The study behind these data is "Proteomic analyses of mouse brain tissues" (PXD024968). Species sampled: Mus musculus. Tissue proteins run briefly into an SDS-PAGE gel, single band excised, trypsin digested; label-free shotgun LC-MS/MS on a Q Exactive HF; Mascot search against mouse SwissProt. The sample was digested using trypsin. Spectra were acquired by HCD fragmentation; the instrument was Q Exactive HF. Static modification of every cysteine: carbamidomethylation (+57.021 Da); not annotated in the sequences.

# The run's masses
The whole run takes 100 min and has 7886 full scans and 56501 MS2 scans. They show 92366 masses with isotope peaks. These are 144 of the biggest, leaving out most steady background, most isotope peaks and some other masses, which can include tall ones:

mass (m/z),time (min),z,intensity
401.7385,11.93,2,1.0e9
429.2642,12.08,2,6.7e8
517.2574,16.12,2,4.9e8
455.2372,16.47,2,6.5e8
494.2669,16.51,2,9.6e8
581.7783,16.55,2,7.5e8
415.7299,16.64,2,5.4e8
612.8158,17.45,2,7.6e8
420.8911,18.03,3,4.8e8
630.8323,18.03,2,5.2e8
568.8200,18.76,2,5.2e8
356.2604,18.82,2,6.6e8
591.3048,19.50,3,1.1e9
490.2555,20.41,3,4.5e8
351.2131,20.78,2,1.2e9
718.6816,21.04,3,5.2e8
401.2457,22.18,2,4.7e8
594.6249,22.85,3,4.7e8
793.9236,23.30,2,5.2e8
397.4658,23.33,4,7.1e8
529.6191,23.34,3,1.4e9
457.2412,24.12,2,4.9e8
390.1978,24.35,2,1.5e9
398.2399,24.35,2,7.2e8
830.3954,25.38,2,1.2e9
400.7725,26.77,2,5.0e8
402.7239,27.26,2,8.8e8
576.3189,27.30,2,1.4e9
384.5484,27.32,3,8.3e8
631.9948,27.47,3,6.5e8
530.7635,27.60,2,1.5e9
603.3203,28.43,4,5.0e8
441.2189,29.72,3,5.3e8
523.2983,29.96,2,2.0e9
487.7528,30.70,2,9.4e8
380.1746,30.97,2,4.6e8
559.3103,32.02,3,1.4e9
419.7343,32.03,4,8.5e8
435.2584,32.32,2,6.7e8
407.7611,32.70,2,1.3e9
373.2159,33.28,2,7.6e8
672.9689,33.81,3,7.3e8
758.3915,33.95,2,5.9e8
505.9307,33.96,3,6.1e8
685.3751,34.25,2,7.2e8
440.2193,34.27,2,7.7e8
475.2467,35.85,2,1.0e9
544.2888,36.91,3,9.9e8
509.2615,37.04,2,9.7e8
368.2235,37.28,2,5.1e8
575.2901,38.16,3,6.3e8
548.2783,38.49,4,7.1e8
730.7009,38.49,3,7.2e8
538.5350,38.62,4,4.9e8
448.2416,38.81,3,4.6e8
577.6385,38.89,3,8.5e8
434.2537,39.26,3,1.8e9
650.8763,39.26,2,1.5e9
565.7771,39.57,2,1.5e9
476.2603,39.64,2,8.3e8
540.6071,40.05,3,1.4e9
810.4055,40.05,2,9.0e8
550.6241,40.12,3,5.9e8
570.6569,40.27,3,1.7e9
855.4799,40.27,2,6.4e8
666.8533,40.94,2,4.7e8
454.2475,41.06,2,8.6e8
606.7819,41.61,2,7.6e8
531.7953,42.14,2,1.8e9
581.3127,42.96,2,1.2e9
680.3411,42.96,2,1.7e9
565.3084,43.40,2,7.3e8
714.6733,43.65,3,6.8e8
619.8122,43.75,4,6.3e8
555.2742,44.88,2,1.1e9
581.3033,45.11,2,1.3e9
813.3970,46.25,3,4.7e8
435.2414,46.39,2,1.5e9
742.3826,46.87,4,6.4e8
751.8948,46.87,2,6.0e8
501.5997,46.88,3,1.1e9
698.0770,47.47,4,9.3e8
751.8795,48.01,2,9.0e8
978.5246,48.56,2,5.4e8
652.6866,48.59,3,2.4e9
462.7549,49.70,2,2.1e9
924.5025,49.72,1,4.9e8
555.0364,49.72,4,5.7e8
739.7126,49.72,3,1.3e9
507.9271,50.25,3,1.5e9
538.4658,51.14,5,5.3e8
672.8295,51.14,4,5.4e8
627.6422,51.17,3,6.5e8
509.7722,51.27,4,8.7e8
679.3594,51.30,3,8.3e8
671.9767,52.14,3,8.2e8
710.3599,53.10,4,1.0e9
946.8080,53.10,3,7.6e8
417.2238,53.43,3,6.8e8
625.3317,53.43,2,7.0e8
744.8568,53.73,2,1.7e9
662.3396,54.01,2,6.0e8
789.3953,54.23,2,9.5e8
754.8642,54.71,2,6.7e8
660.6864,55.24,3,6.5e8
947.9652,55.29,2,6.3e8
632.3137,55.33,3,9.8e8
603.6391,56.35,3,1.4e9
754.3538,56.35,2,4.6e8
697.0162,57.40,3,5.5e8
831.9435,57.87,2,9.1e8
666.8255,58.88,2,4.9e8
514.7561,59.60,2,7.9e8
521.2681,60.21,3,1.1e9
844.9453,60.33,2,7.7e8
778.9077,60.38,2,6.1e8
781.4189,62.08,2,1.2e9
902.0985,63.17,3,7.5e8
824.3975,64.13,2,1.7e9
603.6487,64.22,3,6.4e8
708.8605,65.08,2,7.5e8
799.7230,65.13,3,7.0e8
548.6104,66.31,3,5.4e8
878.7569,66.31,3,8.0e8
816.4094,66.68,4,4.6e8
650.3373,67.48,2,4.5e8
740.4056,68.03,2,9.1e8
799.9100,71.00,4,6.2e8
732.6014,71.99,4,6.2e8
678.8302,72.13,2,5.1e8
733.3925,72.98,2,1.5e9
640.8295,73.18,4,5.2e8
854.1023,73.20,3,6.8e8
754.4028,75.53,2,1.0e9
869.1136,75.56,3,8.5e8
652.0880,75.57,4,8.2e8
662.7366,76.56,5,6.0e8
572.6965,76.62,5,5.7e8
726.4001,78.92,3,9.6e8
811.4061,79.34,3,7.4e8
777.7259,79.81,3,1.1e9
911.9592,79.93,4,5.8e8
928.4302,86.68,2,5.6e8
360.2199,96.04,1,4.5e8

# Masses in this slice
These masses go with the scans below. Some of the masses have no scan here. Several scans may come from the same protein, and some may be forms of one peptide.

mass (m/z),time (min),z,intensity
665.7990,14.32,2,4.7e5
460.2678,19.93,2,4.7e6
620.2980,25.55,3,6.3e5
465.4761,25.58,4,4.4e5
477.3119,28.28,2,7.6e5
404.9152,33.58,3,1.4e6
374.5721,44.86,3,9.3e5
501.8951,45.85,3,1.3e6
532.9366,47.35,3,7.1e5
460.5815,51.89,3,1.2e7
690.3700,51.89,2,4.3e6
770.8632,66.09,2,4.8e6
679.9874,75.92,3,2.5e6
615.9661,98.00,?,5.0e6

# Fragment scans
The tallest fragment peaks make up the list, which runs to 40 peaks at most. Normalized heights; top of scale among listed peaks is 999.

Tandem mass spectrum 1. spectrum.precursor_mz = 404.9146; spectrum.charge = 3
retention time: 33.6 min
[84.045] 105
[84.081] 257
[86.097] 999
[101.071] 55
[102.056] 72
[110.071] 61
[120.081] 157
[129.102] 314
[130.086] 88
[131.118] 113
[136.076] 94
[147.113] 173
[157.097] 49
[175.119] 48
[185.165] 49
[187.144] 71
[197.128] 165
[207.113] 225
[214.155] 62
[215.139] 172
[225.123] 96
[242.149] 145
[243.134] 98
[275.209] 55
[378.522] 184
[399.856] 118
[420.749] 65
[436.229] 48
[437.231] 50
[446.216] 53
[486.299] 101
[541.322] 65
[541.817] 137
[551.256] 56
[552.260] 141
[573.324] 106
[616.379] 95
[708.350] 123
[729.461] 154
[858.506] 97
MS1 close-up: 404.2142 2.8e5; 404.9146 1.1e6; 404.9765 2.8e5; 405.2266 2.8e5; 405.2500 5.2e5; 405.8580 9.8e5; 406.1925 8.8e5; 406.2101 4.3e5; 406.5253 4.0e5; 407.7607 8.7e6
Best hit: LLQEKVNQLK
Confidence: low, 60%
Could also be: LQLEKVNQLK [very low, 30%]
Two adjacent residues could be the other way round.
Matched peaks for the first candidate:
[84.045] 105 Imm-E-H2O
[84.081] 257 Imm-K-NH3
[86.097] 999 Imm-L/I
[101.071] 55 Imm-Q
[102.056] 72 Imm-E
[110.071] 61 ?
[120.081] 157 ?
[129.102] 314 y1-H2O
[130.086] 88 y1-NH3
[131.118] 113 ?
[136.076] 94 ?
[147.113] 173 y1
[157.097] 49 ?
[175.119] 48 ?
[185.165] 49 ?
[187.144] 71 ?
[197.128] 165 ?
[207.113] 225 ?
[214.155] 62 ?
[215.139] 172 ?
[225.123] 96 ?
[242.149] 145 ?
[243.134] 98 ?
[275.209] 55 ?
[378.522] 184 ?
[399.856] 118 ?
[420.749] 65 y7-H2O++
[436.229] 48 ?
[437.231] 50 ?
[446.216] 53 ?
[486.299] 101 ?
[541.322] 65 y9-H2O++
[541.817] 137 y9-NH3++
[551.256] 56 ?
[552.260] 141 ?
[573.324] 106 ?
[616.379] 95 ?
[708.350] 123 ?
[729.461] 154 y6
[858.506] 97 y7

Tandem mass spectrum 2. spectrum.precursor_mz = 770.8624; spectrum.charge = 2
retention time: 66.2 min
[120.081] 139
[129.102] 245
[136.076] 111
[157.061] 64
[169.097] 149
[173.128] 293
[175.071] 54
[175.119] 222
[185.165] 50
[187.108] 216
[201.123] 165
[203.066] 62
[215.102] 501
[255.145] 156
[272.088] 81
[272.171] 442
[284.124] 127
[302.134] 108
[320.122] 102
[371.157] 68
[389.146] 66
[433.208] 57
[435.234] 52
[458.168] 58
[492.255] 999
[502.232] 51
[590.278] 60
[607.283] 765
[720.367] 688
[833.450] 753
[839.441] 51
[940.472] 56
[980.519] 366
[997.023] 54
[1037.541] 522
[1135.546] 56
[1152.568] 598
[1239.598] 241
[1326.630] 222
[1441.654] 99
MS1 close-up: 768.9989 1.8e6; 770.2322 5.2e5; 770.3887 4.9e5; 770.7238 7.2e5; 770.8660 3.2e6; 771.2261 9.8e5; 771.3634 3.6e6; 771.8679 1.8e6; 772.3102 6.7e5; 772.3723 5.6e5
Best hit: VDSSN(deam)GFLIDGYPR
Confidence: very high, 99%
Matched peaks:
[120.081] 139 Imm-F
[129.102] 245 ?
[136.076] 111 Imm-Y
[157.061] 64 int(SS-H2O)
[169.097] 149 ?
[173.128] 293 ?
[175.071] 54 int(SS)
[175.119] 222 y1
[185.165] 50 ?
[187.108] 216 a2
[201.123] 165 ?
[203.066] 62 int(DS)
[215.102] 501 b2
[255.145] 156 y2-NH3
[272.088] 81 ?
[272.171] 442 y2
[284.124] 127 b3-H2O
[302.134] 108 b3
[320.122] 102 int(N(deam)GF)
[371.157] 68 b4-H2O
[389.146] 66 ?
[433.208] 57 int(N(deam)GFL)
[435.234] 52 y3
[458.168] 58 ?
[492.255] 999 y4
[502.232] 51 ?
[590.278] 60 ?
[607.283] 765 y5
[720.367] 688 y6
[833.450] 753 y7
[839.441] 51 ?
[940.472] 56 ?
[980.519] 366 y8
[997.023] 54 ?
[1037.541] 522 y9
[1135.546] 56 y10-NH3
[1152.568] 598 y10
[1239.598] 241 y11
[1326.630] 222 y12
[1441.654] 99 y13

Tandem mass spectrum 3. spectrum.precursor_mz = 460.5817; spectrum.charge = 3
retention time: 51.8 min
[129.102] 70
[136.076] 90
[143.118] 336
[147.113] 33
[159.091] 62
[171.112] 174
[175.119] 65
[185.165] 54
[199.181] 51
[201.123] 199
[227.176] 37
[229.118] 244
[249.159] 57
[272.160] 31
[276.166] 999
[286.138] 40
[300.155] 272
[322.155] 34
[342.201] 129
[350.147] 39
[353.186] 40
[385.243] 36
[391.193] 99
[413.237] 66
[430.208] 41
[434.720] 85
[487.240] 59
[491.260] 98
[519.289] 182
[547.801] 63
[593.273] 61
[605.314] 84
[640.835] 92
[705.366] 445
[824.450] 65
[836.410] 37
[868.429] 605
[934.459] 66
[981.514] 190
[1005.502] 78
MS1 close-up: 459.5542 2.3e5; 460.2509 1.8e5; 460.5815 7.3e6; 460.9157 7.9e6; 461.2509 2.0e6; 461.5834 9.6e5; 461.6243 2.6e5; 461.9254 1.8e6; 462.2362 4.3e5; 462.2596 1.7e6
Best hit: VADLLYWKDTR
Confidence: very high, 99%
Matched peaks:
[129.102] 70 ?
[136.076] 90 Imm-Y
[143.118] 336 a2
[147.113] 33 ?
[159.091] 62 Imm-W
[171.112] 174 b2
[175.119] 65 y1
[185.165] 54 ?
[199.181] 51 int(LL-CO)
[201.123] 199 int(DL-CO)
[227.176] 37 int(LL)
[229.118] 244 int(DL)
[249.159] 57 ?
[272.160] 31 ?
[276.166] 999 y2
[286.138] 40 b3
[300.155] 272 int(ADL)
[322.155] 34 int(YW-CO)
[342.201] 129 int(DLL)
[350.147] 39 int(YW)
[353.186] 40 y5++
[385.243] 36 ?
[391.193] 99 y3
[413.237] 66 int(ADLL)
[430.208] 41 int(WKD)
[434.720] 85 y6++
[487.240] 59 ?
[491.260] 98 y7++
[519.289] 182 y4
[547.801] 63 y8++
[593.273] 61 int(YWKD)
[605.314] 84 y9++
[640.835] 92 y10++
[705.366] 445 y5
[824.450] 65 ?
[836.410] 37 ?
[868.429] 605 y6
[934.459] 66 ?
[981.514] 190 y7
[1005.502] 78 ?

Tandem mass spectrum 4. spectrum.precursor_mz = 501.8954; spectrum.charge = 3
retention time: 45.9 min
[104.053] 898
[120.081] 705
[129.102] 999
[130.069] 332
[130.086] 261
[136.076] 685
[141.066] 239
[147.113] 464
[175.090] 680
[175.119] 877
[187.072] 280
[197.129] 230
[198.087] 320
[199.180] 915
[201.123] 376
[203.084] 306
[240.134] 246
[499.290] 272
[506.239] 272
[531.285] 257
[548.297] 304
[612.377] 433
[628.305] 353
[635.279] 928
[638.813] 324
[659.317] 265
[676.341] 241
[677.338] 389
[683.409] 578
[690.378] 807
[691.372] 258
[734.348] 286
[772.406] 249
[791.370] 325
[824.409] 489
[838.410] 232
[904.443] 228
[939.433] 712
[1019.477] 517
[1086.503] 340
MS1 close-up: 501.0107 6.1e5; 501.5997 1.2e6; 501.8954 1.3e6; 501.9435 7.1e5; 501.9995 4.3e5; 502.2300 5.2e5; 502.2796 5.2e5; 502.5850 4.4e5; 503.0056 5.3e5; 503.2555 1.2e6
Best hit: MAGSAFDFENMKR
Confidence: very high, 99%
Matched peaks:
[104.053] 898 Imm-M
[120.081] 705 Imm-F
[129.102] 999 ?
[130.069] 332 ?
[130.086] 261 ?
[136.076] 685 ?
[141.066] 239 ?
[147.113] 464 ?
[175.090] 680 a2
[175.119] 877 y1
[187.072] 280 ?
[197.129] 230 ?
[198.087] 320 ?
[199.180] 915 ?
[201.123] 376 ?
[203.084] 306 b2
[240.134] 246 ?
[499.290] 272 ?
[506.239] 272 ?
[531.285] 257 ?
[548.297] 304 y4
[612.377] 433 ?
[628.305] 353 ?
[635.279] 928 ?
[638.813] 324 ?
[659.317] 265 ?
[676.341] 241 ?
[677.338] 389 y5
[683.409] 578 ?
[690.378] 807 ?
[691.372] 258 ?
[734.348] 286 ?
[772.406] 249 ?
[791.370] 325 ?
[824.409] 489 y6
[838.410] 232 ?
[904.443] 228 ?
[939.433] 712 y7
[1019.477] 517 ?
[1086.503] 340 y8

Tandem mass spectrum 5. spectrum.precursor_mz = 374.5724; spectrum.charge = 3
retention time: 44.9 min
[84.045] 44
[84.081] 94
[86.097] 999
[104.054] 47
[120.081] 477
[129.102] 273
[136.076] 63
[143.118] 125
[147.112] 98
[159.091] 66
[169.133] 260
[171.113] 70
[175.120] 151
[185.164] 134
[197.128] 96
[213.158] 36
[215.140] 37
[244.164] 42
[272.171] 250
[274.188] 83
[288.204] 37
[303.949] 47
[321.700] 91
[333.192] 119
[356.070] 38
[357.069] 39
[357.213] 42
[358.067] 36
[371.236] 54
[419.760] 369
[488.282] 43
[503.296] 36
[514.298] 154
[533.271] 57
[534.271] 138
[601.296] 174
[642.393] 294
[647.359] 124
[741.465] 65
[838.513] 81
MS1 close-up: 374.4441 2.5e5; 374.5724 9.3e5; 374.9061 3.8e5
Best hit: LGIPVKLEPR
Confidence: very high, 99%
Matched peaks:
[84.045] 44 Imm-E-H2O
[84.081] 94 Imm-K-NH3
[86.097] 999 Imm-L/I
[104.054] 47 ?
[120.081] 477 ?
[129.102] 273 ?
[136.076] 63 ?
[143.118] 125 a2
[147.112] 98 ?
[159.091] 66 ?
[169.133] 260 int(PV-CO)
[171.113] 70 b2
[175.120] 151 y1
[185.164] 134 ?
[197.128] 96 int(PV)
[213.158] 36 ?
[215.140] 37 ?
[244.164] 42 ?
[272.171] 250 y2
[274.188] 83 ?
[288.204] 37 ?
[303.949] 47 ?
[321.700] 91 y5++
[333.192] 119 ?
[356.070] 38 ?
[357.069] 39 ?
[357.213] 42 ?
[358.067] 36 ?
[371.236] 54 y6++
[419.760] 369 y7++
[488.282] 43 ?
[503.296] 36 ?
[514.298] 154 y4
[533.271] 57 ?
[534.271] 138 ?
[601.296] 174 ?
[642.393] 294 y5
[647.359] 124 ?
[741.465] 65 y6
[838.513] 81 y7

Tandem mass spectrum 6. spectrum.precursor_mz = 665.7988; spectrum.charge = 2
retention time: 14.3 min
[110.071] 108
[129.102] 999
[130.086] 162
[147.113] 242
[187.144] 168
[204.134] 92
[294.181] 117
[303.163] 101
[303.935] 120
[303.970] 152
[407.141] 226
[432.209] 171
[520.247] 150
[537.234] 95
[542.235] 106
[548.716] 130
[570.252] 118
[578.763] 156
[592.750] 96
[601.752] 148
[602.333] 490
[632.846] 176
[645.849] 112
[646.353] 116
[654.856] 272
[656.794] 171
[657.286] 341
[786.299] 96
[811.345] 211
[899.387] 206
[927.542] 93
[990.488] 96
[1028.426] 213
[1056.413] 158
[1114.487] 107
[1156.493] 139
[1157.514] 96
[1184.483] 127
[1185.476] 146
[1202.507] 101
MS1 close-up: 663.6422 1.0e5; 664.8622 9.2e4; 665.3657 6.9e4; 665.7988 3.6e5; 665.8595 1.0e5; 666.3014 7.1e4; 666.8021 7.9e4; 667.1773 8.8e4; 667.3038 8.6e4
Best hit: KSSCDSLDYQK
Confidence: high, 90%
Matched peaks:
[110.071] 108 ?
[129.102] 999 y1-H2O
[130.086] 162 y1-NH3
[147.113] 242 y1
[187.144] 168 ?
[204.134] 92 ?
[294.181] 117 ?
[303.163] 101 b3
[303.935] 120 ?
[303.970] 152 ?
[407.141] 226 ?
[432.209] 171 ?
[520.247] 150 ?
[537.234] 95 ?
[542.235] 106 ?
[548.716] 130 ?
[570.252] 118 ?
[578.763] 156 ?
[592.750] 96 b10++
[601.752] 148 y10++
[602.333] 490 ?
[632.846] 176 ?
[645.849] 112 ?
[646.353] 116 ?
[654.856] 272 ?
[656.794] 171 precursor-H2O++
[657.286] 341 precursor-NH3++
[786.299] 96 ?
[811.345] 211 ?
[899.387] 206 ?
[927.542] 93 ?
[990.488] 96 ?
[1028.426] 213 y8
[1056.413] 158 b9
[1114.487] 107 ?
[1156.493] 139 a10
[1157.514] 96 ?
[1184.483] 127 b10
[1185.476] 146 y10-NH3
[1202.507] 101 y10

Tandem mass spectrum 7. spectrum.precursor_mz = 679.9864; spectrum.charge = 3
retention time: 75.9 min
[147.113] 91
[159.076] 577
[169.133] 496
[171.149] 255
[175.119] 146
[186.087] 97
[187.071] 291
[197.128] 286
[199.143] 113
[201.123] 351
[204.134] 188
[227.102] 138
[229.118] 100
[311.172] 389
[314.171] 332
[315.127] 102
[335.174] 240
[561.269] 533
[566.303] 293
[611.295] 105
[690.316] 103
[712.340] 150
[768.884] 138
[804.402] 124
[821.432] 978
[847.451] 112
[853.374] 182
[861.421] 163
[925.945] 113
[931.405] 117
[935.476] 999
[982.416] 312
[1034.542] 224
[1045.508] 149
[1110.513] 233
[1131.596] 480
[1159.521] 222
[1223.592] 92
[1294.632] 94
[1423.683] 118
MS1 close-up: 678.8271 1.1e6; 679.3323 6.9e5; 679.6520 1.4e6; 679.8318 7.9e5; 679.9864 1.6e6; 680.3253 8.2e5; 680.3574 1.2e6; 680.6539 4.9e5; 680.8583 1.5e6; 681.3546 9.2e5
Best hit: VPSTETEALASN(-nh3)LMGMFEK
Confidence: very low, 35%
Matched peaks:
[147.113] 91 y1
[159.076] 577 ?
[169.133] 496 a2
[171.149] 255 ?
[175.119] 146 ?
[186.087] 97 ?
[187.071] 291 ?
[197.128] 286 b2
[199.143] 113 ?
[201.123] 351 ?
[204.134] 188 ?
[227.102] 138 ?
[229.118] 100 ?
[311.172] 389 ?
[314.171] 332 ?
[315.127] 102 ?
[335.174] 240 ?
[561.269] 533 ?
[566.303] 293 ?
[611.295] 105 y5
[690.316] 103 ?
[712.340] 150 y13++
[768.884] 138 ?
[804.402] 124 ?
[821.432] 978 ?
[847.451] 112 ?
[853.374] 182 ?
[861.421] 163 ?
[925.945] 113 ?
[931.405] 117 ?
[935.476] 999 ?
[982.416] 312 ?
[1034.542] 224 ?
[1045.508] 149 ?
[1110.513] 233 y10
[1131.596] 480 ?
[1159.521] 222 ?
[1223.592] 92 y11
[1294.632] 94 y12
[1423.683] 118 y13

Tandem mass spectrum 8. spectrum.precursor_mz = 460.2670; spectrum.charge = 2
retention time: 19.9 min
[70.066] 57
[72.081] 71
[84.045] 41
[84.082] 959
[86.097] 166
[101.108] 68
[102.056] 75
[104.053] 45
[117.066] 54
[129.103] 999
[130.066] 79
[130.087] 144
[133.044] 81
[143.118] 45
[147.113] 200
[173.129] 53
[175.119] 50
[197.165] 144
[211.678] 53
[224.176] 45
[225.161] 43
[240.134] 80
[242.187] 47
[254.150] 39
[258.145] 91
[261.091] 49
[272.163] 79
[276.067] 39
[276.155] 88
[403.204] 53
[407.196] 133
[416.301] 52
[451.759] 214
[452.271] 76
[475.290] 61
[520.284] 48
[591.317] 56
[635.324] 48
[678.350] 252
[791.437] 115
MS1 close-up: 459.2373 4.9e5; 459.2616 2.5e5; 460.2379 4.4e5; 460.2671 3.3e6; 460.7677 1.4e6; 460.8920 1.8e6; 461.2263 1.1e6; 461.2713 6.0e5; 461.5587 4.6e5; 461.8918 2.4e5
Best hit: KLSAIMEK
Confidence: very high, 99%
Matched peaks:
[70.066] 57 ?
[72.081] 71 ?
[84.045] 41 Imm-E-H2O
[84.082] 959 Imm-K-NH3
[86.097] 166 Imm-L/I
[101.108] 68 a1
[102.056] 75 Imm-E
[104.053] 45 Imm-M
[117.066] 54 ?
[129.103] 999 y1-H2O
[130.066] 79 ?
[130.087] 144 y1-NH3
[133.044] 81 ?
[143.118] 45 ?
[147.113] 200 y1
[173.129] 53 ?
[175.119] 50 ?
[197.165] 144 ?
[211.678] 53 ?
[224.176] 45 b2-H2O
[225.161] 43 b2-NH3
[240.134] 80 ?
[242.187] 47 b2
[254.150] 39 int(LSA-H2O)
[258.145] 91 y2-H2O
[261.091] 49 ?
[272.163] 79 int(LSA)
[276.067] 39 ?
[276.155] 88 y2
[403.204] 53 int(SAIM)
[407.196] 133 y3
[416.301] 52 ?
[451.759] 214 precursor-NH3++
[452.271] 76 ?
[475.290] 61 ?
[520.284] 48 y4
[591.317] 56 y5
[635.324] 48 ?
[678.350] 252 y6
[791.437] 115 y7

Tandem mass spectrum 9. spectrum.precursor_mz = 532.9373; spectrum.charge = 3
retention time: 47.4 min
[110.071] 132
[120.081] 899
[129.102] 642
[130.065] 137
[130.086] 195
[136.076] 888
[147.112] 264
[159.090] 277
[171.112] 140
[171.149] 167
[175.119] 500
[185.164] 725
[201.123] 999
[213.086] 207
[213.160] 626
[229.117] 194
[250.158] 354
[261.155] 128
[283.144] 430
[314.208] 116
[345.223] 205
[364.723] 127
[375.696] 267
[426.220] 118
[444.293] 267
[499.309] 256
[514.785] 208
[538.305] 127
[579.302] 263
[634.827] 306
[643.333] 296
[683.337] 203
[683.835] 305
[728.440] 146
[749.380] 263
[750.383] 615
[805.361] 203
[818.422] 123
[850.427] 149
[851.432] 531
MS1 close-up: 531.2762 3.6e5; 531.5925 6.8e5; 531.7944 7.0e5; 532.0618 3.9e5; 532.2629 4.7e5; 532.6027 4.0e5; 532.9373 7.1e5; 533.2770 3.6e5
Best hit: FYQEMLAVDAPRR via the M+1 peak
Confidence: moderate, 80%
Matched peaks:
[110.071] 132 ?
[120.081] 899 Imm-F
[129.102] 642 ?
[130.065] 137 ?
[130.086] 195 ?
[136.076] 888 Imm-Y
[147.112] 264 ?
[159.090] 277 ?
[171.112] 140 ?
[171.149] 167 ?
[175.119] 500 y1
[185.164] 725 ?
[201.123] 999 ?
[213.086] 207 ?
[213.160] 626 ?
[229.117] 194 ?
[250.158] 354 y4++
[261.155] 128 ?
[283.144] 430 a2
[314.208] 116 ?
[345.223] 205 ?
[364.723] 127 ?
[375.696] 267 ?
[426.220] 118 ?
[444.293] 267 ?
[499.309] 256 y4
[514.785] 208 y9++
[538.305] 127 ?
[579.302] 263 y10++
[634.827] 306 y11-NH3++
[643.333] 296 y11++
[683.337] 203 ?
[683.835] 305 ?
[728.440] 146 ?
[749.380] 263 ?
[750.383] 615 ?
[805.361] 203 ?
[818.422] 123 ?
[850.427] 149 ?
[851.432] 531 ?

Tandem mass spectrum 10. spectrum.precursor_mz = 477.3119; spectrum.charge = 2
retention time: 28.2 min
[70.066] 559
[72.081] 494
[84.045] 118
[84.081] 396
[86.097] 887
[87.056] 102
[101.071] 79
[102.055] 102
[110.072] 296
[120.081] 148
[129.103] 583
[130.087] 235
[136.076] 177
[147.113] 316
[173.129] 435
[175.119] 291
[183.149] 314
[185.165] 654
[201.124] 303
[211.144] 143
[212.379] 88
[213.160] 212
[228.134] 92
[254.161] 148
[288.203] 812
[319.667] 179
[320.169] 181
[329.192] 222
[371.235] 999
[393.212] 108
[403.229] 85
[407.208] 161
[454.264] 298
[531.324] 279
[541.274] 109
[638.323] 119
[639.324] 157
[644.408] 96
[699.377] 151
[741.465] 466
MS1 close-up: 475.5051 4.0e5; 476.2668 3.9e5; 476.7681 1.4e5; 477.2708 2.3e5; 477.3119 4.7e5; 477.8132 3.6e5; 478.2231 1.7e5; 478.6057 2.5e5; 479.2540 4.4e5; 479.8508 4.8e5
Best hit: IVPIKDIR
Confidence: very high, 99%
Matched peaks:
[70.066] 559 Imm-P
[72.081] 494 Imm-V
[84.045] 118 ?
[84.081] 396 Imm-K-NH3
[86.097] 887 Imm-L/I
[87.056] 102 ?
[101.071] 79 ?
[102.055] 102 ?
[110.072] 296 ?
[120.081] 148 ?
[129.103] 583 ?
[130.087] 235 ?
[136.076] 177 ?
[147.113] 316 ?
[173.129] 435 ?
[175.119] 291 y1
[183.149] 314 int(PI-CO)
[185.165] 654 a2
[201.124] 303 ?
[211.144] 143 int(PI)
[212.379] 88 ?
[213.160] 212 b2
[228.134] 92 ?
[254.161] 148 ?
[288.203] 812 y2
[319.667] 179 ?
[320.169] 181 ?
[329.192] 222 ?
[371.235] 999 y6++
[393.212] 108 ?
[403.229] 85 y3
[407.208] 161 ?
[454.264] 298 int(PIKD)
[531.324] 279 y4
[541.274] 109 ?
[638.323] 119 ?
[639.324] 157 ?
[644.408] 96 y5
[699.377] 151 ?
[741.465] 466 y6

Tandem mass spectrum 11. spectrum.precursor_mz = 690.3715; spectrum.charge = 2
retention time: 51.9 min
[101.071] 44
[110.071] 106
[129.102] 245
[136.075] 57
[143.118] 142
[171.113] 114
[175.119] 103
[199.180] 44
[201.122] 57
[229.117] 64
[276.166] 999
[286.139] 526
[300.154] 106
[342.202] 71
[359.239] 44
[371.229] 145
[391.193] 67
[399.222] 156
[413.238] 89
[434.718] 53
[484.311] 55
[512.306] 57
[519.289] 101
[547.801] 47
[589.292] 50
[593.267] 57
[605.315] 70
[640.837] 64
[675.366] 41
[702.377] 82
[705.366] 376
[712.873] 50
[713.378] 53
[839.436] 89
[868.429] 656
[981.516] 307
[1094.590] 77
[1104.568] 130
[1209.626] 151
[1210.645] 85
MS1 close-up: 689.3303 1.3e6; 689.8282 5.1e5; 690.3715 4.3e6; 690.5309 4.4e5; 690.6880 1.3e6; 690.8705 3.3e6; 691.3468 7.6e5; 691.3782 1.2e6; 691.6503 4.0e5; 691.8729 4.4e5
The same neutral mass as scan 3, at another charge and at about the same time. The peaks in common include scan 3's y4, y5, y6, y6++, y7, y8++, y9++ and y10++.
Best hit: VADLLYWKDTR
Confidence: very high, 99%
Matched peaks:
[101.071] 44 ?
[110.071] 106 ?
[129.102] 245 ?
[136.075] 57 Imm-Y
[143.118] 142 a2
[171.113] 114 b2
[175.119] 103 y1
[199.180] 44 ?
[201.122] 57 int(DL-CO)
[229.117] 64 int(DL)
[276.166] 999 y2
[286.139] 526 b3
[300.154] 106 int(ADL)
[342.202] 71 int(DLL)
[359.239] 44 ?
[371.229] 145 a4
[391.193] 67 y3
[399.222] 156 b4
[413.238] 89 int(ADLL)
[434.718] 53 y6++
[484.311] 55 a5
[512.306] 57 b5
[519.289] 101 y4
[547.801] 47 y8++
[589.292] 50 ?
[593.267] 57 int(YWKD)
[605.315] 70 y9++
[640.837] 64 y10++
[675.366] 41 b6
[702.377] 82 ?
[705.366] 376 y5
[712.873] 50 ?
[713.378] 53 ?
[839.436] 89 ?
[868.429] 656 y6
[981.516] 307 y7
[1094.590] 77 y8
[1104.568] 130 b9
[1209.626] 151 y9
[1210.645] 85 ?
Looks chimeric with: NTQGMLKDTQLHLDDALR [z=3] - y3 359.24, y5 589.29, y6 702.38, y7 839.44

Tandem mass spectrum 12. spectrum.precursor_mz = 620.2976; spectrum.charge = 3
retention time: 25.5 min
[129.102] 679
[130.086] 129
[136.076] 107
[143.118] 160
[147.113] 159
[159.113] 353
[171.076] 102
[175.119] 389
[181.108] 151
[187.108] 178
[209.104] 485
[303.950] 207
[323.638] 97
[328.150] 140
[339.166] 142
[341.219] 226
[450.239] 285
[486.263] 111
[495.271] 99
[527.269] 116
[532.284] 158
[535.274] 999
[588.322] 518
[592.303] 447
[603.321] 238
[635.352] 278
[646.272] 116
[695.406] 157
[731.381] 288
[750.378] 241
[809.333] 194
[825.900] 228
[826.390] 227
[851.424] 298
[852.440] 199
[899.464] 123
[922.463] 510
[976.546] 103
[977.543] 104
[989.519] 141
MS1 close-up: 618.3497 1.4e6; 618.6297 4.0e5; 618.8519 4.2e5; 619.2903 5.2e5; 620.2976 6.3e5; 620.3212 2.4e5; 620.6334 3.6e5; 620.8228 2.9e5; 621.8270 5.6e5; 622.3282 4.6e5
Best hit: HAHGDQYKATDFVVDR
Confidence: very high, 99%
Matched peaks:
[129.102] 679 ?
[130.086] 129 ?
[136.076] 107 Imm-Y
[143.118] 160 ?
[147.113] 159 ?
[159.113] 353 ?
[171.076] 102 ?
[175.119] 389 y1
[181.108] 151 a2
[187.108] 178 ?
[209.104] 485 b2
[303.950] 207 ?
[323.638] 97 b6++
[328.150] 140 b3-H2O
[339.166] 142 ?
[341.219] 226 ?
[450.239] 285 ?
[486.263] 111 ?
[495.271] 99 ?
[527.269] 116 ?
[532.284] 158 ?
[535.274] 999 ?
[588.322] 518 ?
[592.303] 447 ?
[603.321] 238 ?
[635.352] 278 y5
[646.272] 116 b6
[695.406] 157 ?
[731.381] 288 ?
[750.378] 241 y6
[809.333] 194 b7
[825.900] 228 y14++
[826.390] 227 ?
[851.424] 298 y7
[852.440] 199 ?
[899.464] 123 ?
[922.463] 510 y8
[976.546] 103 ?
[977.543] 104 ?
[989.519] 141 ?

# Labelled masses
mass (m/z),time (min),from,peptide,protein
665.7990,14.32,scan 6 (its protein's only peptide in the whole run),KSSCDSLDYQK,Orc1 (rests on one peptide)
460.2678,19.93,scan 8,KLSAIMEK,Ak1
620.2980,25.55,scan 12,HAHGDQYKATDFVVDR,Idh2
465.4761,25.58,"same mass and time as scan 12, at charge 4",HAHGDQYKATDFVVDR,Idh2
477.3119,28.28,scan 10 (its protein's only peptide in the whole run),IVPIKDIR,Ide (rests on one peptide)
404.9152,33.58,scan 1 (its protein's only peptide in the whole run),LLQEKVNQLK (uncertain),"Nin, if the peptide is right (rests on one peptide)"
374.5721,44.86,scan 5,LGIPVKLEPR,Hspg2
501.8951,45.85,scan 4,MAGSAFDFENMKR,Gdi1
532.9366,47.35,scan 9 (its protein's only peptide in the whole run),FYQEMLAVDAPRR via the M+1 peak (uncertain),"Ide, if the peptide is right (rests on one peptide)"
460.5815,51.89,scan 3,VADLLYWKDTR,Rtn2
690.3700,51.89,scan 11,VADLLYWKDTR,Rtn2
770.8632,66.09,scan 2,VDSSN(deam)GFLIDGYPR,Ak1
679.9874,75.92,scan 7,VPSTETEALASN(-nh3)LMGMFEK (only a guess),"Gdi1, if the peptide is right"
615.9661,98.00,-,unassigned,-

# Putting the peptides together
- Scans 2 and 8: 2 peptides of Adenylate kinase isoenzyme 1 (Ak1, Q9R0Y5). These scans cover residues 56-63 and 84-97 of its 194 residues.